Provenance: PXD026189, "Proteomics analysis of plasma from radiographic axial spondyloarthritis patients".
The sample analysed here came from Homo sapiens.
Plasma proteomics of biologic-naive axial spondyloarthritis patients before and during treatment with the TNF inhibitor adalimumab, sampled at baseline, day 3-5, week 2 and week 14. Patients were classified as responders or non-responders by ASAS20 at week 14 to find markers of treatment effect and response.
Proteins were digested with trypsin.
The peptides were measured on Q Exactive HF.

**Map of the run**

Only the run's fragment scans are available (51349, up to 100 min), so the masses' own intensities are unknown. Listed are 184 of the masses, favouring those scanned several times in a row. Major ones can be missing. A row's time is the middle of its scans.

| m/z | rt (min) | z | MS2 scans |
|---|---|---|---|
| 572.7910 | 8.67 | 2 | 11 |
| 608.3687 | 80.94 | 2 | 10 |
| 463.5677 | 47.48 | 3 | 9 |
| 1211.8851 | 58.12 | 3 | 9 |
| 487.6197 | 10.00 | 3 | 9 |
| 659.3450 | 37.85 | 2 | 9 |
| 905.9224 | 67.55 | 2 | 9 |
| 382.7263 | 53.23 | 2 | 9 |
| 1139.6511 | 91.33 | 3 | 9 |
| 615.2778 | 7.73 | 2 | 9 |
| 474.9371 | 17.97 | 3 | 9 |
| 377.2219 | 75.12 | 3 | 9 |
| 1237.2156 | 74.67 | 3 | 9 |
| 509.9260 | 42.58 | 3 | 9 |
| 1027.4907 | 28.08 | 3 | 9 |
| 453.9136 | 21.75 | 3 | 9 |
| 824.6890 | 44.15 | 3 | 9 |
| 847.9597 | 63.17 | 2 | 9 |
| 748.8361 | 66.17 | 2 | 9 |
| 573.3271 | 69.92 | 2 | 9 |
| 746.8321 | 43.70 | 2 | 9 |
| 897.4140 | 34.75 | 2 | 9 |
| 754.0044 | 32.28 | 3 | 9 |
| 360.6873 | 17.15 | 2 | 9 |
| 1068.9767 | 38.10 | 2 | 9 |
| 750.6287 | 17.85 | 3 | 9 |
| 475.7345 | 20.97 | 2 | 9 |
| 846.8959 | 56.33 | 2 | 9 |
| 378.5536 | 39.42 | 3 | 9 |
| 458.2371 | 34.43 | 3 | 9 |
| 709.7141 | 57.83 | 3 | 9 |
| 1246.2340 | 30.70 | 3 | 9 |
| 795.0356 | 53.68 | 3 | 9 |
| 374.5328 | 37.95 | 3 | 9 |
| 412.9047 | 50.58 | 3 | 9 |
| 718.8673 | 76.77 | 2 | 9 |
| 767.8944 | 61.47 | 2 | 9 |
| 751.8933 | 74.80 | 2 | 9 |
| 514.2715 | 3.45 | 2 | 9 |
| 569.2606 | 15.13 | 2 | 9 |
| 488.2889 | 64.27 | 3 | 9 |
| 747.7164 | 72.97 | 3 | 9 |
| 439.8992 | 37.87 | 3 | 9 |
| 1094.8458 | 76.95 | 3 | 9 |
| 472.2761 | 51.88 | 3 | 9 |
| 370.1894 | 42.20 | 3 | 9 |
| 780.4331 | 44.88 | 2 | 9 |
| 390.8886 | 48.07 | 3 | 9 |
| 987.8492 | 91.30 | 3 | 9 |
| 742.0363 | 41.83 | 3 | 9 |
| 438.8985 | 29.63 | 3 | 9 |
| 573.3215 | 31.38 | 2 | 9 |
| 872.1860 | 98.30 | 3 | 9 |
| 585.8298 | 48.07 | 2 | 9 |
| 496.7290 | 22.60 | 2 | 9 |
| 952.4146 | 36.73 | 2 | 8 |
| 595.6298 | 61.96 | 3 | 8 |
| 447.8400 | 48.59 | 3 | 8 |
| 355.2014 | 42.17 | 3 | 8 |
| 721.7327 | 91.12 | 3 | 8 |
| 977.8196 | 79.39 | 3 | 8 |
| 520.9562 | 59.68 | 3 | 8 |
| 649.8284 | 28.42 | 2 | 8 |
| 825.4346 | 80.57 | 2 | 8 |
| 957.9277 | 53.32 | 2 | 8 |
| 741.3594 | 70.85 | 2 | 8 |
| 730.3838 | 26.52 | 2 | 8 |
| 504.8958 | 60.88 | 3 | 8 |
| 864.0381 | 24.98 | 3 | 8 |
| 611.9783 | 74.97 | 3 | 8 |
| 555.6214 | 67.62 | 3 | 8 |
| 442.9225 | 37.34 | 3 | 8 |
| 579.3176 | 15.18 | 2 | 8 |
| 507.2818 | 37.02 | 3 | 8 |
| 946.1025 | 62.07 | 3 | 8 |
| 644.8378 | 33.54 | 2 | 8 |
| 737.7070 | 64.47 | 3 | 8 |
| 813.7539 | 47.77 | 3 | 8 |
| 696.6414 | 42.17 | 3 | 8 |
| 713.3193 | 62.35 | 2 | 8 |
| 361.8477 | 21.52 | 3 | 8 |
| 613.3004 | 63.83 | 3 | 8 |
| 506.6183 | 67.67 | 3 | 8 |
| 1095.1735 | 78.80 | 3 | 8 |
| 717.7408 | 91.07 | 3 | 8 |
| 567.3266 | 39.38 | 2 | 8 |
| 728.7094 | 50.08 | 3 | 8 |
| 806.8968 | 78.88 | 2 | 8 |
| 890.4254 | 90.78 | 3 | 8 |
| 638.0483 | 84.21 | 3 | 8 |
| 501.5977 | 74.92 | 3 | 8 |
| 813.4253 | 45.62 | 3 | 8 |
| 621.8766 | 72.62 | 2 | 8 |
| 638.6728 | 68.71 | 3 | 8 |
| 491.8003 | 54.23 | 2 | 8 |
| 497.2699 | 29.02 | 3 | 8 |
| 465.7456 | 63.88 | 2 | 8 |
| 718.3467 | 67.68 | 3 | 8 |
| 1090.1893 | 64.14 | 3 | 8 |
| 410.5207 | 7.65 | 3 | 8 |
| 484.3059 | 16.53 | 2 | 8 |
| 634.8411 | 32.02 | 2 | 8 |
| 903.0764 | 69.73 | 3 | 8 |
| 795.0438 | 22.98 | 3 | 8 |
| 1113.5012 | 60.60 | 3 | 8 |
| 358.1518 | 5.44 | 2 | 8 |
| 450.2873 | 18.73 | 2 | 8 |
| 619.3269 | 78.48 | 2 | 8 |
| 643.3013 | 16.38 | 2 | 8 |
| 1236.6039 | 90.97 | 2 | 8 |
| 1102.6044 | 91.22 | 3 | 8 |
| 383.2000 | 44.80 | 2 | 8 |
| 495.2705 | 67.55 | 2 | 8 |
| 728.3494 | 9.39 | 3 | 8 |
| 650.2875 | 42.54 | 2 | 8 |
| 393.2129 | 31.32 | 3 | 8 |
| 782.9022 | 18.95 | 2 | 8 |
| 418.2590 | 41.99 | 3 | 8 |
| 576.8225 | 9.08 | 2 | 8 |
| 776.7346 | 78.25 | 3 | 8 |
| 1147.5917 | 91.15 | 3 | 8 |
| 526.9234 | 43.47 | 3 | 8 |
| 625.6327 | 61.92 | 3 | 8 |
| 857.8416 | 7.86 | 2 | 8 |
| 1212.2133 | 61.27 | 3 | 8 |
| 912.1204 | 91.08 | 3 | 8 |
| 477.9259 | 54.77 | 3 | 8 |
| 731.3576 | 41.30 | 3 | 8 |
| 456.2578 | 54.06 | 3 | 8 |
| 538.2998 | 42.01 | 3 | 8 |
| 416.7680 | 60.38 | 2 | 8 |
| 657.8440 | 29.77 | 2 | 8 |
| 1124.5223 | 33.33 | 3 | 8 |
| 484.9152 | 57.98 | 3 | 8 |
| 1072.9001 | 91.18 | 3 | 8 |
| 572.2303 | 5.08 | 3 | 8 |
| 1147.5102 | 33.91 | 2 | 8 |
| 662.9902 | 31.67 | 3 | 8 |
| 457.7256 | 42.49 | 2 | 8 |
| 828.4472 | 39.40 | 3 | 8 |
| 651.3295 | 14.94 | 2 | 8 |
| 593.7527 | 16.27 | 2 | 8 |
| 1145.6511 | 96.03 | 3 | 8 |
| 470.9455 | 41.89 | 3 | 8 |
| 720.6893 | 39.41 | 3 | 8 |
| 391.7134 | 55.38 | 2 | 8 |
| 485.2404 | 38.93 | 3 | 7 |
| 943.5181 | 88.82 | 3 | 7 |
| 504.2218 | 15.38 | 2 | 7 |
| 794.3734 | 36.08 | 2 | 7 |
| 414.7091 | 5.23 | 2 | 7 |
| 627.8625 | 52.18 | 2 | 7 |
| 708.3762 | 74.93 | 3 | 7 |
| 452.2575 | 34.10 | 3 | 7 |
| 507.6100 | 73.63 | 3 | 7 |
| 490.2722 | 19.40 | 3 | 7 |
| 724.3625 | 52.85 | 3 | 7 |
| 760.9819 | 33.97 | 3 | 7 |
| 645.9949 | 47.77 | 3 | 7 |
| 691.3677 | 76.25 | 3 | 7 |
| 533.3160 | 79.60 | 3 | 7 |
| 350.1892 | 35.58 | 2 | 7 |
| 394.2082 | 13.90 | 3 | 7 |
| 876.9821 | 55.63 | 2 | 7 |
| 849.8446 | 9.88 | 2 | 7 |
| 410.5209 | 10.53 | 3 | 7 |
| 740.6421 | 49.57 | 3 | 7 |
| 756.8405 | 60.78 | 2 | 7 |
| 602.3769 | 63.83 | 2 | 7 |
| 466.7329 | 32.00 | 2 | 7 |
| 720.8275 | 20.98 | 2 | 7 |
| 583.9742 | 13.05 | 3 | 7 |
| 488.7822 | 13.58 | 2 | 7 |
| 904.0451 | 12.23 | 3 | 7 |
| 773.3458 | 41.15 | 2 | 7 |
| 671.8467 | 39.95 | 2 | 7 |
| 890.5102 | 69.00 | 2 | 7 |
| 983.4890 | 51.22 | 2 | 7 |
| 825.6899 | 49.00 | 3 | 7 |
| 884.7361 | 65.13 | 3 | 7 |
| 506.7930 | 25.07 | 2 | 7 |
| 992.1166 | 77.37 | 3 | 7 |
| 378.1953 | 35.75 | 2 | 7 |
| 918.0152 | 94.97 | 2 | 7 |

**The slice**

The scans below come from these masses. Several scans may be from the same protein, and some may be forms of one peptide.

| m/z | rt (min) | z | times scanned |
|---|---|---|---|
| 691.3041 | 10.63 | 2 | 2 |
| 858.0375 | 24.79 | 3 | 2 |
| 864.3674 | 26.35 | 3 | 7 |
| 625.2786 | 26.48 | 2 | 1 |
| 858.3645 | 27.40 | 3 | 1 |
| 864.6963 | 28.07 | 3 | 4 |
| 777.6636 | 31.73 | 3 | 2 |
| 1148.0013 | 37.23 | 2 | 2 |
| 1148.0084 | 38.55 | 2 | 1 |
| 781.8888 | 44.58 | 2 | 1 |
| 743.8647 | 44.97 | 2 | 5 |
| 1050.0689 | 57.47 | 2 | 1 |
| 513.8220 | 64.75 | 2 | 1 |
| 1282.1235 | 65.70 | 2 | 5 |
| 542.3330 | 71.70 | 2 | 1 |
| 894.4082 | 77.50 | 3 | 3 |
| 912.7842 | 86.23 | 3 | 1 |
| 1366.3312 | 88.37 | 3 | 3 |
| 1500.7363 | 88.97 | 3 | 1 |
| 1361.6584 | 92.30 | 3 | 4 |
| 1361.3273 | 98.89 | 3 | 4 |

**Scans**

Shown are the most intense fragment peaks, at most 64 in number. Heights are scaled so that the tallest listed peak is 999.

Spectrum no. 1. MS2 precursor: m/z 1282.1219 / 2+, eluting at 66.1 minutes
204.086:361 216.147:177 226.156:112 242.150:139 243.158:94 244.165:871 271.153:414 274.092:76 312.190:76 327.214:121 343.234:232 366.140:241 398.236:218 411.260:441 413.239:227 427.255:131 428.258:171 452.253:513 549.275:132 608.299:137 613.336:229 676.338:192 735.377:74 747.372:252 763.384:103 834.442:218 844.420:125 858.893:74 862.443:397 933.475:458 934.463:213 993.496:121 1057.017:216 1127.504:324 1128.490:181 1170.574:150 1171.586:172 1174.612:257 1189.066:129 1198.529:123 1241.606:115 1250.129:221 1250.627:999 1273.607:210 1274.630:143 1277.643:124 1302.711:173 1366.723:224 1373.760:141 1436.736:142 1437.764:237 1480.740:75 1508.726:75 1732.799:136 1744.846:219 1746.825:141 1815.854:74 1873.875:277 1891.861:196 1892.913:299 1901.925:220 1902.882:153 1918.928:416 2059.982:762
Peak identities:
244.17 → y2+ +PK
343.23 → y3+ +V
1189.07 → y21++
763.38 → b8+
862.44 → b9+ +V
933.48 → b10+ +A
1508.73 → b15+
1901.93 → b18+ +TYE
226.16 → y2-H2O+
427.26 → y4-NH3+
608.30 → b7-H2O+
844.42 → b9-H2O+
735.38 → a8+
834.44 → a9+
1480.74 → a15+
1273.61 → prec-NH3++
Candidate: SVPPSASHVAPTETFTYEW[Dioxidation]TVPK, probability 25%
Source protein: Ceruloplasmin (CP, P00450), if the peptide is right

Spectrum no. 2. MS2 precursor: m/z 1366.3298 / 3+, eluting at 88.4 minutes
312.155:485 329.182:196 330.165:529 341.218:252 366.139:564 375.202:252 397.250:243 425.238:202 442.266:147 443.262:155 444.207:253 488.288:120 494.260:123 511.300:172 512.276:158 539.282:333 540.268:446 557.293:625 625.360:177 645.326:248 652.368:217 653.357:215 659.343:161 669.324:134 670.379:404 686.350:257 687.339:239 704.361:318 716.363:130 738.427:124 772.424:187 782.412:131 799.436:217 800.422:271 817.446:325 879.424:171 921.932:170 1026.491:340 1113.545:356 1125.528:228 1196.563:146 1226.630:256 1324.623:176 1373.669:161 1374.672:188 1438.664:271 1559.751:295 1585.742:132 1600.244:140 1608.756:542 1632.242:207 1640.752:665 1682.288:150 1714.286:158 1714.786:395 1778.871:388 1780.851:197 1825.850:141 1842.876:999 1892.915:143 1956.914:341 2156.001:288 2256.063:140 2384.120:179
Peak identities:
397.25 → y3+ +HLK
511.30 → y4+ +N
738.43 → y6+ +NL
1113.55 → y9+ +SC[Carbamidomethyl]Q
1226.63 → y10+ +L
1373.67 → y11+ +M[Oxidation]
687.34 → y11++
1559.75 → y12+ +W
921.93 → y15++ +PGE
1956.91 → y16+ +N
2156.00 → y18+ +AQ
1640.75 → y28++
1714.29 → y29++ +F
330.17 → b3+ +IDT
557.29 → b5+ +IN
670.38 → b6+ +L
817.45 → b7+ +F
1842.88 → b16+
1778.87 → y15-CH4SO+
1892.92 → y16-CH4SO+
2384.12 → y20-H2O+
1608.76 → y28-CH4SO++
1632.24 → y28-NH3++
312.16 → b3-H2O+
425.24 → b4-H2O+
539.28 → b5-H2O+
540.27 → b5-NH3+
652.37 → b6-H2O+
653.36 → b6-NH3+
799.44 → b7-H2O+
800.42 → b7-NH3+
1825.85 → b16-NH3+
329.18 → TIN internal
341.22 → INL internal
375.20 → NLF internal
442.27 → TINL internal
444.21 → DTIN internal
488.29 → INLF internal
645.33 → PATLFD internal
1374.67 → y11+ isotope
1714.79 → y29++ isotope
Candidate: IDTINLFPATLFDAYM[Oxidation]VAQNPGEWM[Oxidation]LSC[Carbamidomethyl]QNLNHLK, probability 90%
Source protein: Ceruloplasmin (CP, P00450)

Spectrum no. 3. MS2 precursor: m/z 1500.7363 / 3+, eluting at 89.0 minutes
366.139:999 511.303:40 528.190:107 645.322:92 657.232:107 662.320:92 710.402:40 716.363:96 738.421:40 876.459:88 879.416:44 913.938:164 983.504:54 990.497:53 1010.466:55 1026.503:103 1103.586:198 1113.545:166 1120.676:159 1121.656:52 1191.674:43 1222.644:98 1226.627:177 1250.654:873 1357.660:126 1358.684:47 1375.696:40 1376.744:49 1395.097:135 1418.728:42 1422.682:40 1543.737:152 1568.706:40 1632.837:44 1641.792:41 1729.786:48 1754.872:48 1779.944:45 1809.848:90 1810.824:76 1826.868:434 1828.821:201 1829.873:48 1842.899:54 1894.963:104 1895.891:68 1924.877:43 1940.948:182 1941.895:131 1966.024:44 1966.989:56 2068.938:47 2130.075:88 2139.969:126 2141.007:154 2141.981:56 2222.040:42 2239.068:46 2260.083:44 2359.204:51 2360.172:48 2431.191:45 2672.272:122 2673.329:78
Peak identities:
511.30 → y4+
738.42 → y6+ +NL
1026.50 → y8+ +C[Carbamidomethyl]Q
1113.55 → y9+ +S
1226.63 → y10+ +L
1357.66 → y11+ +M
1543.74 → y12+ +W
1729.79 → y14+ +GE
1826.87 → y15+ +P
913.94 → y15++
1940.95 → y16+ +N
2068.94 → y17+ +Q
2139.97 → y18+ +A
2239.07 → y19+ +V
1754.87 → y30++
662.32 → b5+
876.46 → b7+ +TI
990.50 → b8+ +N
1103.59 → b9+ +L
1250.65 → b10+ +F
1418.73 → b12+ +PA
1779.94 → b15+ +TLF
1894.96 → b16+ +D
1966.02 → b17+ +A
983.50 → b17++
2260.08 → b19+ +YM
2359.20 → b20+ +V
2672.27 → b23+ +AQN
1809.85 → y15-NH3+
2222.04 → y19-NH3+
645.32 → PATLFD internal
Candidate: NYRIDTINLFPATLFDAYMVAQNPGEWMLSC[Carbamidomethyl]QNLNHLK with an M+2 precursor, probability 80% or NYRIDTINLFPATLFDAYMVAQN[Deamidated]PGEWMLSC[Carbamidomethyl]QNLNHLK with an M+1 precursor, probability 20%
The extra dalton could be deamidation or an isotope peak.
Source protein: Ceruloplasmin (CP, P00450)

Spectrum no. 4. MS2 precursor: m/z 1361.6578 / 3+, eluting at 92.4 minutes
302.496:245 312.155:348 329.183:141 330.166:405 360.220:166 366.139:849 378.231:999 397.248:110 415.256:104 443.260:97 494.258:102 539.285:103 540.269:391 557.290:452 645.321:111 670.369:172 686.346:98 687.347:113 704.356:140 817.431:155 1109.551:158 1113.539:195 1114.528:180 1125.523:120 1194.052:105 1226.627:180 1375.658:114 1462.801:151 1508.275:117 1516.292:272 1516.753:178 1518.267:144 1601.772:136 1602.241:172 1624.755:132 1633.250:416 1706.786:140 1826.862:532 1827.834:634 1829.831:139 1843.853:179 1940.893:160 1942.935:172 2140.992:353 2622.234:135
Peak identities:
397.25 → y3+ +HLK
1113.54 → y9+
1226.63 → y10+ +L
1826.86 → y15+
1940.89 → y16+ +N
2140.99 → y18+ +AQ[Deamidated]
1194.05 → y20++ +M[Oxidation]V
1633.25 → y28++
1706.79 → y29++ +F
330.17 → b3+ +IDT
557.29 → b5+ +IN
670.37 → b6+ +L
817.43 → b7+ +F
1624.76 → y28-NH3++
312.16 → b3-H2O+
539.29 → b5-H2O+
540.27 → b5-NH3+
329.18 → TIN internal
645.32 → PATLFD internal
Candidate: IDTINLFPATLFDAYM[Oxidation]VAQ[Deamidated]NPGEWMLSC[Carbamidomethyl]QNLNHLK with an M+1 precursor, probability 90%
Source protein: Ceruloplasmin (CP, P00450)

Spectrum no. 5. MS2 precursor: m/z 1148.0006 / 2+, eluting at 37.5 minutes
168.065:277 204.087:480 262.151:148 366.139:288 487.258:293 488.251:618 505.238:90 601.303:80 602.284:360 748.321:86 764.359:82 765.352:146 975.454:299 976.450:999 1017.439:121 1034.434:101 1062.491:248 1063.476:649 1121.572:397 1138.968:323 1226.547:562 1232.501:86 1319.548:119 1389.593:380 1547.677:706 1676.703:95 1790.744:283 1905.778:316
Peak identities:
262.15 → y2+ +SR
488.25 → y4+ +PQ[Deamidated]
602.28 → y5+ +N
765.35 → y6+ +Y
976.45 → y8+ +PN
1063.48 → y9+ +S
1226.55 → y10+ +Y
1389.59 → y11+ +Y
1547.68 → y13+ +GT
1676.70 → y14+ +E
1790.74 → y15+ +N
1905.78 → y16+ +N[Deamidated]
505.24 → b4+
748.32 → b6+ +NE
1232.50 → b10+
1319.55 → b11+ +S
1017.44 → b17++
Candidate: FNKN[Deamidated]NEGTYYSPNYNPQ[Deamidated]SR, probability 80% or FNKN[Deamidated]NEGTYYSPN[Deamidated]YNPQSR, probability 10% or FNKN[Deamidated]NEGTYYSPNYN[Deamidated]PQSR, probability 10%
Same sequence; the site is what is uncertain.
Source protein: Ceruloplasmin (CP, P00450)

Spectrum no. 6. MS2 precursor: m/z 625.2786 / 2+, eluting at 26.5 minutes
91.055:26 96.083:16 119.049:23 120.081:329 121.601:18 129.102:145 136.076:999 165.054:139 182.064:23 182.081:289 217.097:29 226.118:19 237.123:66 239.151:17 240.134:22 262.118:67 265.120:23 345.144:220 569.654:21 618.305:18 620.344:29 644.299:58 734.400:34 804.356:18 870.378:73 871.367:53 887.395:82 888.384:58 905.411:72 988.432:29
Peak identities:
182.08 → y1+ +Y
345.14 → y2+ +Y
988.43 → y8+
262.12 → b2+ +FN
618.31 → b5+ +KNN
804.36 → b7+ +EG
905.41 → b8+ +T
887.40 → b8-H2O+
888.38 → b8-NH3+
237.12 → TY-CO internal
265.12 → TY internal
120.08 → immonium F
136.08 → immonium Y
Candidate: FNKNNEGTYY, probability 99%
Source protein: Ceruloplasmin (CP, P00450)

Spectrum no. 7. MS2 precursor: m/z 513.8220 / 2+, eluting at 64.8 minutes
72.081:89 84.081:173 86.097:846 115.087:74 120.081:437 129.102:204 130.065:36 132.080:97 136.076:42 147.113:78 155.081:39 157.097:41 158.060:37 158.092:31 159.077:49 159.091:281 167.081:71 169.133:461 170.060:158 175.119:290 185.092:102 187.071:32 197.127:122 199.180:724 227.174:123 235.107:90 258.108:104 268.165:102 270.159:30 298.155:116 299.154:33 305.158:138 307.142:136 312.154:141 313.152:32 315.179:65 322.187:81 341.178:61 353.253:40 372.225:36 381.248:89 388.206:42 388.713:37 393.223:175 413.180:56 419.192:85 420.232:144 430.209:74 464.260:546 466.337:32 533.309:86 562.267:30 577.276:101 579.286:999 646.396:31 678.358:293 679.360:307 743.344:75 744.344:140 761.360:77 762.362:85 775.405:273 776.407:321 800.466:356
Peak identities:
147.11 → y1+ +K
307.14 → y2+ +C[Carbamidomethyl]
420.23 → y3+ +I
533.31 → y4+ +I
646.40 → y5+ +L
372.23 → y6++ +P
800.47 → y7+ +G
227.17 → b2+ +LI
381.25 → b4+ +GP
129.10 → y1-H2O+
199.18 → a2+
353.25 → a4+
268.17 → IGP internal
84.08 → immonium K-NH3
86.10 → immonium L/I
Candidate: LIGPLIIC[Carbamidomethyl]K, probability 50% or LIGPLLIC[Carbamidomethyl]K, probability 50%
Leucine and isoleucine cannot be told apart here.
Source protein: Ceruloplasmin (CP, P00450) (or a close relative)

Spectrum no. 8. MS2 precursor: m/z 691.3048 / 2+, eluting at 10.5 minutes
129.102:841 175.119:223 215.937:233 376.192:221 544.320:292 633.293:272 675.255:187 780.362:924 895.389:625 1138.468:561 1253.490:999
Peak identities:
175.12 → y1+ +R
376.19 → y3+ +SN
633.29 → y5+ +QE
780.36 → y6+ +F
895.39 → y7+ +D
1138.47 → y9+ +NE
1253.49 → y10+ +D
Candidate: KDNEDFQESNR, probability 99%
Source protein: Ceruloplasmin (CP, P00450)

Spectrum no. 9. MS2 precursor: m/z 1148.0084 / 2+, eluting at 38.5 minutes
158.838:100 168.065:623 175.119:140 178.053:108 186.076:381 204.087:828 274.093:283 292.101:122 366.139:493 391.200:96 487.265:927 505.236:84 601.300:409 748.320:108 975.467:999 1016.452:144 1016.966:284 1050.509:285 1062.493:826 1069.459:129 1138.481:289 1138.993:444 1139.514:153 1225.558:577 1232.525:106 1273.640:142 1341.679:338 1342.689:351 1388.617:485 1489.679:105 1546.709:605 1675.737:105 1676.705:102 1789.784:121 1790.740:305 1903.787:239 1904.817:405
Peak identities:
175.12 → y1+ +R
487.27 → y4+ +PQS
601.30 → y5+ +N
975.47 → y8+ +PNY
1062.49 → y9+ +S
1225.56 → y10+ +Y
1388.62 → y11+ +Y
1489.68 → y12+ +T
1546.71 → y13+ +G
1675.74 → y14+ +E
1789.78 → y15+ +N
1903.79 → y16+ +N
1016.45 → y17++ +K
391.20 → b3+ +FN[Deamidated]K
505.24 → b4+ +N
748.32 → b6+ +NE
1069.46 → b9+ +GTY
1232.53 → b10+ +Y
1904.82 → b16+
1676.71 → b14-NH3+
1790.74 → b15-NH3+
1138.48 → prec-H2O++
1138.99 → prec-NH3++
Candidate: FN[Deamidated]KNNEGTYYSPNYNPQSR with an M+1 precursor, probability 65% or FNKNN[Deamidated]EGTYYSPNYNPQSR with an M+1 precursor, probability 20%
Source protein: Ceruloplasmin (CP, P00450)

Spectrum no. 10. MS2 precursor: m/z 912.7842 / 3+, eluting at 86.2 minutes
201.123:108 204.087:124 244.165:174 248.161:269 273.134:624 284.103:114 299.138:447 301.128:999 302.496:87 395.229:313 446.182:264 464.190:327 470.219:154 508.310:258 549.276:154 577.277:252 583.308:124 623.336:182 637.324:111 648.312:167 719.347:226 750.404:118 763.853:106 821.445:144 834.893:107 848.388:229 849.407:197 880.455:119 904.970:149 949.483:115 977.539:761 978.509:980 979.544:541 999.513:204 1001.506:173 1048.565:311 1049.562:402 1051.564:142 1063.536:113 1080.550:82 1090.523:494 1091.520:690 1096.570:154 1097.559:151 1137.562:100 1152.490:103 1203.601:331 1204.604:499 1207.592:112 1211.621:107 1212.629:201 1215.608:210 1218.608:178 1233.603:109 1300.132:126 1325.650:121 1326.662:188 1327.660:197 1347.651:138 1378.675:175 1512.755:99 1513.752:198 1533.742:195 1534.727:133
Peak identities: no assignments
Candidate: unknown

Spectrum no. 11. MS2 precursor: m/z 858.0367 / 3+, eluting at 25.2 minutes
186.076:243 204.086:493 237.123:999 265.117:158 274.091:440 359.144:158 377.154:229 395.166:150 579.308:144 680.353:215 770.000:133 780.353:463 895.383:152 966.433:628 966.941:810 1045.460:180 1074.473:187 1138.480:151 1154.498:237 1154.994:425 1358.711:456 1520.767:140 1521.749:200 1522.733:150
Peak identities:
780.35 → y6+
895.38 → y7+ +D
1138.48 → y9+ +NE
966.43 → y16++
1074.47 → y18++ +SE
1154.50 → y19++ +C[Carbamidomethyl]
265.12 → b2+ +TY
237.12 → a2+
966.94 → y16++ isotope
1154.99 → y19++ isotope
Candidate: TYC[Carbamidomethyl]SEPEKVDKD[Dehydrated]NEDFQESNR, probability 15% or TYC[Carbamidomethyl]SEPEKVD[Dehydrated]KDNEDFQESNR, probability 15% or TYC[Carbamidomethyl]SEPE[Dehydrated]KVDKDNEDFQESNR, probability 10%
Same sequence; the site is what is uncertain.
Source protein: Ceruloplasmin (CP, P00450), if the peptide is right

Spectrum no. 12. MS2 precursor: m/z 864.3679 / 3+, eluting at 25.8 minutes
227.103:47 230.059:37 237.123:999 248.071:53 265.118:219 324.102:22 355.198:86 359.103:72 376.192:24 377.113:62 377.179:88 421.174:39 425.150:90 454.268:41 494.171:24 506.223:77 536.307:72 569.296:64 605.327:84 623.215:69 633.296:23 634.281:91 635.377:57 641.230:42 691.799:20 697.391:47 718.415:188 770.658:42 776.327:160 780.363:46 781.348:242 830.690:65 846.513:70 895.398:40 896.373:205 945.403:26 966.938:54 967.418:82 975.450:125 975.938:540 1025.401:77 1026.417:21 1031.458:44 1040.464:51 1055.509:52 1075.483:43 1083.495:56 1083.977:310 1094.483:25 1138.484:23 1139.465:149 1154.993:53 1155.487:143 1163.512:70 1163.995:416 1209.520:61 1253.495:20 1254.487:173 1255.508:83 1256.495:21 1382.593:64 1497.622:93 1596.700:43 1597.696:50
Peak identities:
377.18 → y3+ +SN[Deamidated]R
506.22 → y4+ +E
634.28 → y5+ +Q
781.35 → y6+ +F
896.37 → y7+ +D
1139.47 → y9+ +NE
1254.49 → y10+ +D
1382.59 → y11+ +K
691.80 → y11++
1497.62 → y12+ +D
1596.70 → y13+ +V
975.94 → y16++ +PEK
1040.46 → y17++ +E
1083.98 → y18++ +S
1164.00 → y19++ +C[Carbamidomethyl]
776.33 → y19+++
830.69 → y20+++ +Y
265.12 → b2+ +TY
425.15 → b3+ +C[Carbamidomethyl]
641.23 → b5+ +SE
1094.48 → b9+
1209.52 → b10+ +D
966.94 → y16-H2O++
967.42 → y16-NH3++
1031.46 → y17-H2O++
1075.48 → y18-NH3++
1154.99 → y19-H2O++
1155.49 → y19-NH3++
494.17 → b4-H2O+
623.22 → b5-H2O+
237.12 → a2+
227.10 → EP internal
230.06 → C[Carbamidomethyl]S-H2O internal
248.07 → C[Carbamidomethyl]S internal
324.10 → YC[Carbamidomethyl] internal
355.20 → PEK internal
359.10 → C[Carbamidomethyl]SE-H2O internal
377.11 → C[Carbamidomethyl]SE internal
454.27 → PEKV internal
569.30 → PEKVD internal
697.39 → PEKVDK internal
1597.70 → y13+ isotope
Candidate: TYC[Carbamidomethyl]SEPEKVDKDNEDFQESN[Deamidated]R, probability 90%
Source protein: Ceruloplasmin (CP, P00450)

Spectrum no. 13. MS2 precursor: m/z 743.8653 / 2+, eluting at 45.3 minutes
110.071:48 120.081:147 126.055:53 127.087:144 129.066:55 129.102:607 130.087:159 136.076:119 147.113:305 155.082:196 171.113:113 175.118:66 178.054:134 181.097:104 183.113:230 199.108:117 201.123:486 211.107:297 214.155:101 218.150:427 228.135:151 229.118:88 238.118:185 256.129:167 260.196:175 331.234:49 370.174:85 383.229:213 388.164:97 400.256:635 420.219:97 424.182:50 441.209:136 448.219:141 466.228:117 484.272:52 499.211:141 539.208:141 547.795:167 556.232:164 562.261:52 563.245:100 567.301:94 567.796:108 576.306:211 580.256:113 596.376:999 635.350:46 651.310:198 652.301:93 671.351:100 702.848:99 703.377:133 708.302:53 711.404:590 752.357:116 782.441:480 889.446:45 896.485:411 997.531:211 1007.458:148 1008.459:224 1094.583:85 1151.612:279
Peak identities:
147.11 → y1+ +K
218.15 → y2+ +A
331.23 → y3+ +L
703.38 → y6+ +P[Oxidation]VC[Carbamidomethyl]
889.45 → y8+ +AD
229.12 → b2+ +EV
129.10 → y1-H2O+
130.09 → y1-NH3+
211.11 → b2-H2O+
466.23 → b5-H2O+
651.31 → b7-H2O+
201.12 → a2+
238.12 → GPT-H2O internal
256.13 → GPT internal
370.17 → GPTN internal
499.21 → PTNAD internal
Candidate: EVGPTNADP[Oxidation]VC[Carbamidomethyl]LAK, probability 40%
Source protein: Ceruloplasmin (CP, P00450), if the peptide is right

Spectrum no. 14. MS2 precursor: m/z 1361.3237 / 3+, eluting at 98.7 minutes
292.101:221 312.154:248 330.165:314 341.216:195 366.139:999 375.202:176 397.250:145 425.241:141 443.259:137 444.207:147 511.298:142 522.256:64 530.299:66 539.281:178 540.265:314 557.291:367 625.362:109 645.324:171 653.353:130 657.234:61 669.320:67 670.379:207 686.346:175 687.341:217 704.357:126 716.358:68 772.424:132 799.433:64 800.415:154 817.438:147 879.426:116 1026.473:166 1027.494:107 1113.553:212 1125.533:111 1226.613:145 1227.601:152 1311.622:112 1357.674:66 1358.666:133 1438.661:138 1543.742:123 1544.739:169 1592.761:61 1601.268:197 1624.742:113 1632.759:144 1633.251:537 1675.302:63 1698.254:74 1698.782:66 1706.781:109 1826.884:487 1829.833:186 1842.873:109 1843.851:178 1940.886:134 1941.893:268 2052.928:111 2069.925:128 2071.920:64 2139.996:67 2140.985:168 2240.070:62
Against scan 2, this peptide measures about 15.02 Da lighter. The peaks in common include scan 2's b5+, b6+, b7+, b16+, y3+, y4+, y9+ and y10+. Shifted by that mass, divided by the ion's charge: that scan's y16+ to 1941.89, y18+ to 2140.99, y28++ to 1633.25, y29++ to 1706.78.
Peak identities:
397.25 → y3+ +HLK
511.30 → y4+ +N
1113.55 → y9+
1226.61 → y10+ +L
1357.67 → y11+ +M
1543.74 → y12+ +W
1826.88 → y15+ +PGE
1941.89 → y16+ +N[Deamidated]
2069.93 → y17+ +Q
2140.99 → y18+ +A
2240.07 → y19+ +V
1633.25 → y28++
1706.78 → y29++ +F
330.17 → b3+ +IDT
557.29 → b5+ +IN
670.38 → b6+ +L
817.44 → b7+ +F
1842.87 → b16+
2052.93 → y17-NH3+
1026.47 → y17-H2O++
1624.74 → y28-NH3++
1698.25 → y29-NH3++
312.15 → b3-H2O+
425.24 → b4-H2O+
539.28 → b5-H2O+
540.27 → b5-NH3+
653.35 → b6-NH3+
799.43 → b7-H2O+
800.42 → b7-NH3+
341.22 → INL internal
375.20 → NLF internal
444.21 → DTIN internal
530.30 → PATLF internal
645.32 → PATLFD internal
1544.74 → y12+ isotope
Candidate: IDTINLFPATLFDAYM[Oxidation]VAQN[Deamidated]PGEWMLSC[Carbamidomethyl]QNLNHLK, probability 60% or IDTINLFPATLFDAYM[Oxidation]VAQ[Deamidated]NPGEWMLSC[Carbamidomethyl]QNLNHLK, probability 20%
Same sequence; the site is what is uncertain.
Source protein: Ceruloplasmin (CP, P00450), if the peptide is right

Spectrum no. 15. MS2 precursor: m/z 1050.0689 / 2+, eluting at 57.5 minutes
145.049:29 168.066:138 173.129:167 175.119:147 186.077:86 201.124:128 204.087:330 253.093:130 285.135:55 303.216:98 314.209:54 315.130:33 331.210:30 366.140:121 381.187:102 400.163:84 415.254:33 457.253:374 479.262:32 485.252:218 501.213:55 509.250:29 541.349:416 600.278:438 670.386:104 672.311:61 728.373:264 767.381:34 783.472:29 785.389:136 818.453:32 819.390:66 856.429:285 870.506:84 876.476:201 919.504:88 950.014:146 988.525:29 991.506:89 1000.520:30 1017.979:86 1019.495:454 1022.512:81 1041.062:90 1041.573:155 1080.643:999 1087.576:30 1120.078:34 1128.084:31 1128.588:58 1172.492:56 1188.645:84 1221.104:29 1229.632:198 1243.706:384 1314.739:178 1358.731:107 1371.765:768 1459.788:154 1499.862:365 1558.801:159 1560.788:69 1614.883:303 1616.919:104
Peak identities:
175.12 → y1+ +R
331.21 → y3+ +GV
541.35 → y5+ +PI
670.39 → y6+ +E
783.47 → y7+ +I
870.51 → y8+ +S
1080.64 → y10+ +PL
1243.71 → y11+ +Y
1314.74 → y12+ +A
1371.77 → y13+ +G
1499.86 → y14+ +K
1614.88 → y15+ +N[Deamidated]
876.48 → y16++ +H
950.01 → y17++ +F
201.12 → b2+ +VT
485.25 → b4+ +FH
600.28 → b5+ +N[Deamidated]
728.37 → b6+ +K
785.39 → b7+ +G
856.43 → b8+ +A
1019.50 → b9+ +Y
1229.63 → b11+ +PL
1558.80 → b14+ +SIE
767.38 → b7-H2O+
173.13 → a2+
457.25 → a4+
991.51 → a9+
1041.06 → prec-H2O++
253.09 → HN[Deamidated] internal
285.14 → FH internal
314.21 → LSI internal
381.19 → HN[Deamidated]K internal
400.16 → FHN[Deamidated] internal
501.21 → TFHN[Deamidated] internal
Candidate: VTFHN[Deamidated]KGAYPLSIEPIGVR, probability 99%
Source protein: Ceruloplasmin (CP, P00450)

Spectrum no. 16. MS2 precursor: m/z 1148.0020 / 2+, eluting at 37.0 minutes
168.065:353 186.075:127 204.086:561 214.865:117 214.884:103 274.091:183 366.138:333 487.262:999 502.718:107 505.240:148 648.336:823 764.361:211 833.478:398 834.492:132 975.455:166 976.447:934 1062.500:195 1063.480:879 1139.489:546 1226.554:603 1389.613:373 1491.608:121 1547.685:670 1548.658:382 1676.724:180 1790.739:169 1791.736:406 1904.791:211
Peak identities:
487.26 → y4+
764.36 → y6+ +YN
976.45 → y8+ +PN[Deamidated]
1063.48 → y9+ +S
1226.55 → y10+ +Y
1389.61 → y11+ +Y
1547.69 → y13+ +GT
1676.72 → y14+ +E
1790.74 → y15+ +N
1904.79 → y16+ +N
505.24 → b4+
1791.74 → b15-NH3+
1139.49 → prec-NH3++
Candidate: FN[Deamidated]KNNEGTYYSPN[Deamidated]YNPQSR, probability 75% or FN[Deamidated]KNNEGTYYSPNYN[Deamidated]PQSR, probability 10%
Same sequence; the site is what is uncertain.
Source protein: Ceruloplasmin (CP, P00450)

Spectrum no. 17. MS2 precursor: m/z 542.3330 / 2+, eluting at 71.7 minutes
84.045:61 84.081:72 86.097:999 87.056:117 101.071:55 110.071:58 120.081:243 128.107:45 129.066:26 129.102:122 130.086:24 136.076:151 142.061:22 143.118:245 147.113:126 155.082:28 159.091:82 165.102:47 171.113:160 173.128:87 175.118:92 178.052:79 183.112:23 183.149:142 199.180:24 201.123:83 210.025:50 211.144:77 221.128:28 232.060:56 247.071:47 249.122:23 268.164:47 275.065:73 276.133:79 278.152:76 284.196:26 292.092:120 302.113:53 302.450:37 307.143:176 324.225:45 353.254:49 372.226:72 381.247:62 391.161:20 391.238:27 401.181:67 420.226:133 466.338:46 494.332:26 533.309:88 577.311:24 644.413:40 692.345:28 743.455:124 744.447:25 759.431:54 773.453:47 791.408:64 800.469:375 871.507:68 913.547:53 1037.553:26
Peak identities:
147.11 → y1+ +K
307.14 → y2+ +C[Carbamidomethyl]
420.23 → y3+ +I
533.31 → y4+ +I
372.23 → y6++ +PL
800.47 → y7+ +G
913.55 → y8+ +I
171.11 → b2+ +GL
284.20 → b3+ +I
129.10 → y1-H2O+
130.09 → y1-NH3+
143.12 → a2+
155.08 → GP internal
183.15 → PL-CO internal
211.14 → PL internal
268.16 → IGP internal
324.23 → PLI internal
381.25 → LIGP internal
84.08 → immonium K-NH3
86.10 → immonium L/I
Candidate: GLIGPLIIC[Carbamidomethyl]K, probability 50% or GLIGPLLIC[Carbamidomethyl]K, probability 50%
Leucine and isoleucine cannot be told apart here.
Source protein: Ceruloplasmin (CP, P00450) (or a close relative)

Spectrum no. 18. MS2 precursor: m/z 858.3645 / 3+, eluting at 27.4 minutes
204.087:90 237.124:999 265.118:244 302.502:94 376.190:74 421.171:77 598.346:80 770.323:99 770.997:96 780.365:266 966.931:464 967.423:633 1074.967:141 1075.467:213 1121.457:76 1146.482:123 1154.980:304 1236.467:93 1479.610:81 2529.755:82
Peak identities:
376.19 → y3+ +SNR
780.37 → y6+ +FQE
1121.46 → y9+ +N[Ammonia-loss]ED
1236.47 → y10+ +D
1479.61 → y12+ +DK
966.93 → y16++
1074.97 → y18++ +SE
1154.98 → y19++ +C[Carbamidomethyl]
770.32 → y19+++
265.12 → b2+ +TY
1146.48 → y19-NH3++
237.12 → a2+
1075.47 → y18++ isotope
Candidate: TYC[Carbamidomethyl]SEPEKVDKDN[Ammonia-loss]EDFQESNR, probability 35%
Source protein: Ceruloplasmin (CP, P00450), if the peptide is right

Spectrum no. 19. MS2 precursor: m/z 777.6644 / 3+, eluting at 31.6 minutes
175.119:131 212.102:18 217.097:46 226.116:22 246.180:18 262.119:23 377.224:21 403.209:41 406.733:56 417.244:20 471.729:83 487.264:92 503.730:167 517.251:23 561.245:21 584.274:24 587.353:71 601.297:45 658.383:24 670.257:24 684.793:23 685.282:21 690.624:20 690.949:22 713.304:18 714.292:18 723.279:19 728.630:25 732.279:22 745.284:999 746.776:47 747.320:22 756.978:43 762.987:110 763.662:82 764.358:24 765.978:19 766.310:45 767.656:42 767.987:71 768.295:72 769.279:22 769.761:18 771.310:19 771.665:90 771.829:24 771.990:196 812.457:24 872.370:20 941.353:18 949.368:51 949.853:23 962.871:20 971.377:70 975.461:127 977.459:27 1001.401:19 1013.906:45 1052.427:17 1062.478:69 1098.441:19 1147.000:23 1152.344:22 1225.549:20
Peak identities:
175.12 → y1+ +R
487.26 → y4+ +PQS
601.30 → y5+ +N
764.36 → y6+ +Y
975.46 → y8+ +PN
1062.48 → y9+ +S
1225.55 → y10+ +Y
690.62 → y17+++
728.63 → y18+++ +N
262.12 → b2+ +FN
971.38 → b16++
584.27 → y5-NH3+
670.26 → b11-NH3++
962.87 → b16-NH3++
771.67 → prec-H2O+++
771.99 → prec-NH3+++
Candidate: FNKNNEGTYYSPNYNPQSR and a calcium ion in place of two protons (+37.947 Da), position not fixed by the fragments, probability 90%
Source protein: Ceruloplasmin (CP, P00450)

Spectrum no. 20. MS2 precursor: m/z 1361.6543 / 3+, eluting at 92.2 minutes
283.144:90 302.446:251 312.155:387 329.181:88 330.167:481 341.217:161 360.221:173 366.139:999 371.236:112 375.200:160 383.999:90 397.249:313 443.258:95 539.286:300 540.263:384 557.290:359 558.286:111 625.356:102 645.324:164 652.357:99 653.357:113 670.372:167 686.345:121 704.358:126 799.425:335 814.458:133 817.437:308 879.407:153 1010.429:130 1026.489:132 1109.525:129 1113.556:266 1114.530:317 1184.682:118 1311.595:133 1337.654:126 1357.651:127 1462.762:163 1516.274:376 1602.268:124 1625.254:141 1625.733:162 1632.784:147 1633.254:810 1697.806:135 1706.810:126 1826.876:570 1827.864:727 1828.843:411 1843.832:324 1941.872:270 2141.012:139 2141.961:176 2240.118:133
Peak identities:
397.25 → y3+ +HLK
625.36 → y5+ +LN[Deamidated]
1114.53 → y9+
1827.86 → y15+
1941.87 → y16+ +N
2141.01 → y18+ +AQ
1633.25 → y28++
1706.81 → y29++ +F
330.17 → b3+ +IDT
443.26 → b4+ +I
557.29 → b5+ +N
670.37 → b6+ +L
817.44 → b7+ +F
1026.49 → y17-H2O++
1697.81 → y29-H2O++
312.16 → b3-H2O+
539.29 → b5-H2O+
540.26 → b5-NH3+
652.36 → b6-H2O+
653.36 → b6-NH3+
799.43 → b7-H2O+
329.18 → TIN internal
341.22 → INL internal
375.20 → NLF internal
645.32 → PATLFD internal
Candidate: IDTINLFPATLFDAYM[Oxidation]VAQNPGEWMLSC[Carbamidomethyl]QNLN[Deamidated]HLK with an M+1 precursor, probability 85%
Source protein: Ceruloplasmin (CP, P00450)

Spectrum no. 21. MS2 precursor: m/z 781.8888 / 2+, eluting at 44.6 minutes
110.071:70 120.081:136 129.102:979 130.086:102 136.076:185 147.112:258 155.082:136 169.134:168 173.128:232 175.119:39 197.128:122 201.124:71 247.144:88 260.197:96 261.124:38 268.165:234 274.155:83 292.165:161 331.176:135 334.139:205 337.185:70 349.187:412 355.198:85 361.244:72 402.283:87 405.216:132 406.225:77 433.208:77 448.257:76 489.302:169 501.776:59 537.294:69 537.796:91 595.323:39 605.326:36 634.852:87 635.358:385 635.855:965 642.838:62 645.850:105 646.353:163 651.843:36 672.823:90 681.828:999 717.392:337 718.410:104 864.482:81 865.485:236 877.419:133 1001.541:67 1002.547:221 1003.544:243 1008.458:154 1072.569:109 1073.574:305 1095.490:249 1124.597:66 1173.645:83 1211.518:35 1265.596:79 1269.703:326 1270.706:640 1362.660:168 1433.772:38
Peak identities:
147.11 → y1+ +K
402.28 → y3+ +RV
646.35 → y5+ +ED
717.39 → y6+ +A
877.42 → y7+ +C[Carbamidomethyl]
1008.46 → y8+ +M
1095.49 → y9+ +S
1265.60 → y11+ +GL
1362.66 → y12+ +P
681.83 → y12++
201.12 → b2+ +SL
355.20 → b4+ +PG
129.10 → y1-H2O+
130.09 → y1-NH3+
672.82 → y12-H2O++
337.19 → b4-H2O+
173.13 → a2+
268.17 → LPG internal
Candidate: SLPGLSMC[Carbamidomethyl]AEDRVK, probability 99%
Source protein: Ceruloplasmin (CP, P00450)

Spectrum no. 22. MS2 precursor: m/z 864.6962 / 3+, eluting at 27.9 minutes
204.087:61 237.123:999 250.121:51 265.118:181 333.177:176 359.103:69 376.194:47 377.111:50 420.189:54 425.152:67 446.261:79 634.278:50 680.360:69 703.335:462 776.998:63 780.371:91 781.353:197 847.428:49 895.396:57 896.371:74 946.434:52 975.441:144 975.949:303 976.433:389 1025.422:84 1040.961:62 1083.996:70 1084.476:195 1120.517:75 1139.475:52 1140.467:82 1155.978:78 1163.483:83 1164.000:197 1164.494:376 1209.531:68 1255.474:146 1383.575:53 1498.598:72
Relative to scan 12, this peptide measures about 0.98 Da heavier. Shared peaks include that scan's b2+, b3+, b10+, y5+, y6+ and y7+. Moved by the same mass, divided by the ion's charge: that scan's y10+ to 1255.47, y11+ to 1383.58, y12+ to 1498.60, y16++ to 976.43, y17++ to 1040.96.
Peak identities:
376.19 → y3+ +SNR
634.28 → y5+ +Q[Deamidated]E
781.35 → y6+ +F
896.37 → y7+ +D
1025.42 → y8+ +E
1255.47 → y10+ +DN[Deamidated]
1383.58 → y11+ +K
1498.60 → y12+ +D
976.43 → y16++
1040.96 → y17++ +E
1084.48 → y18++ +S
1164.49 → y19++ +C[Carbamidomethyl]
265.12 → b2+ +TY
425.15 → b3+ +C[Carbamidomethyl]
1209.53 → b10+
1155.98 → y19-NH3++
237.12 → a2+
359.10 → C[Carbamidomethyl]SE-H2O internal
377.11 → C[Carbamidomethyl]SE internal
Candidate: TYC[Carbamidomethyl]SEPEKVDKDN[Deamidated]EDFQ[Deamidated]ESNR, probability 90%
Source protein: Ceruloplasmin (CP, P00450)

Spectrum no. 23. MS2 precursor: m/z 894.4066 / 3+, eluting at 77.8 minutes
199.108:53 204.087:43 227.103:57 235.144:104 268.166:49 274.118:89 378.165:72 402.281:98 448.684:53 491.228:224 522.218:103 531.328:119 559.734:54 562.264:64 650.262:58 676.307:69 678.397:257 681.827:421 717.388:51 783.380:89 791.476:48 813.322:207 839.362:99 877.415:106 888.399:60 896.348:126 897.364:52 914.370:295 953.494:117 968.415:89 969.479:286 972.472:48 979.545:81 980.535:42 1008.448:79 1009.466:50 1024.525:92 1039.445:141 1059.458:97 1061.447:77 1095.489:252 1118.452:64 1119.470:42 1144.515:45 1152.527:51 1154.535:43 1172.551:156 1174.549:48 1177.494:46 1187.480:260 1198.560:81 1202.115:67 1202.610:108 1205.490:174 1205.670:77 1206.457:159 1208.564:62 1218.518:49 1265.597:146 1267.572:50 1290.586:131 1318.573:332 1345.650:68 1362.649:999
Peak identities: no assignments
Candidate: unknown

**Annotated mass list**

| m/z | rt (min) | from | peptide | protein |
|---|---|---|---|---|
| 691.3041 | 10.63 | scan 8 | KDNEDFQESNR | CP |
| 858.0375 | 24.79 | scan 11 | TYC[Carbamidomethyl]SEPEKVDKD[Dehydrated]NEDFQESNR (only a guess) | CP, if the peptide is right |
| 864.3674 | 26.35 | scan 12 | TYC[Carbamidomethyl]SEPEKVDKDNEDFQESN[Deamidated]R | CP |
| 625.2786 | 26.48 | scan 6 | FNKNNEGTYY | CP |
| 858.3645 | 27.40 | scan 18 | TYC[Carbamidomethyl]SEPEKVDKDN[Ammonia-loss]EDFQESNR (only a guess) | CP, if the peptide is right |
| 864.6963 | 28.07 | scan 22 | TYC[Carbamidomethyl]SEPEKVDKDN[Deamidated]EDFQ[Deamidated]ESNR | CP |
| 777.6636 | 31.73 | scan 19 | FNKNNEGTYYSPNYNPQSR with a calcium ion in place of two protons (+37.947 Da); the site is not settled | CP |
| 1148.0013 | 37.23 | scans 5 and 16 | FNKN[Deamidated]NEGTYYSPNYNPQ[Deamidated]SR (site uncertain) | CP |
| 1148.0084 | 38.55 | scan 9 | FN[Deamidated]KNNEGTYYSPNYNPQSR with an M+1 precursor (uncertain) | CP |
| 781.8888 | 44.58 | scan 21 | SLPGLSMC[Carbamidomethyl]AEDRVK | CP |
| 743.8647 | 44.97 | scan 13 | EVGPTNADP[Oxidation]VC[Carbamidomethyl]LAK (only a guess) | CP, if the peptide is right |
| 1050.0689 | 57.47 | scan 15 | VTFHN[Deamidated]KGAYPLSIEPIGVR | CP |
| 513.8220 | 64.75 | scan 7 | LIGPLIIC[Carbamidomethyl]K (I or L uncertain) | CP (or a close relative) |
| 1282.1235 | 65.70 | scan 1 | SVPPSASHVAPTETFTYEW[Dioxidation]TVPK (only a guess) | CP, if the peptide is right |
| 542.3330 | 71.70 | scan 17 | GLIGPLIIC[Carbamidomethyl]K (I or L uncertain) | CP (or a close relative) |
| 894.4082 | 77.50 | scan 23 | unknown | - |
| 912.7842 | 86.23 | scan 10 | unknown | - |
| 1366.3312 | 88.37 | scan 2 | IDTINLFPATLFDAYM[Oxidation]VAQNPGEWM[Oxidation]LSC[Carbamidomethyl]QNLNHLK | CP |
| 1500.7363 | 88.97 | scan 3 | NYRIDTINLFPATLFDAYMVAQNPGEWMLSC[Carbamidomethyl]QNLNHLK with an M+2 precursor (uncertain) | CP |
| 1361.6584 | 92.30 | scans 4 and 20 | IDTINLFPATLFDAYM[Oxidation]VAQ[Deamidated]NPGEWMLSC[Carbamidomethyl]QNLNHLK with an M+1 precursor | CP |
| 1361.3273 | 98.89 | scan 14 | IDTINLFPATLFDAYM[Oxidation]VAQN[Deamidated]PGEWMLSC[Carbamidomethyl]QNLNHLK (uncertain) | CP, if the peptide is right |

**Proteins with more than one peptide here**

- Scans 2, 3, 4, 5, 6, 7, 8, 9, 12, 15, 16, 17, 19, 20, 21 and 22: 10 peptides of Ceruloplasmin (CP, P00450). These scans cover residues 192-201, 238-258, 269-282, 308-345 and 463-500 of its 1065 residues. 2 of the peptides could also come from a close relative. Scans 1, 11, 13, 14 and 18 may belong here too.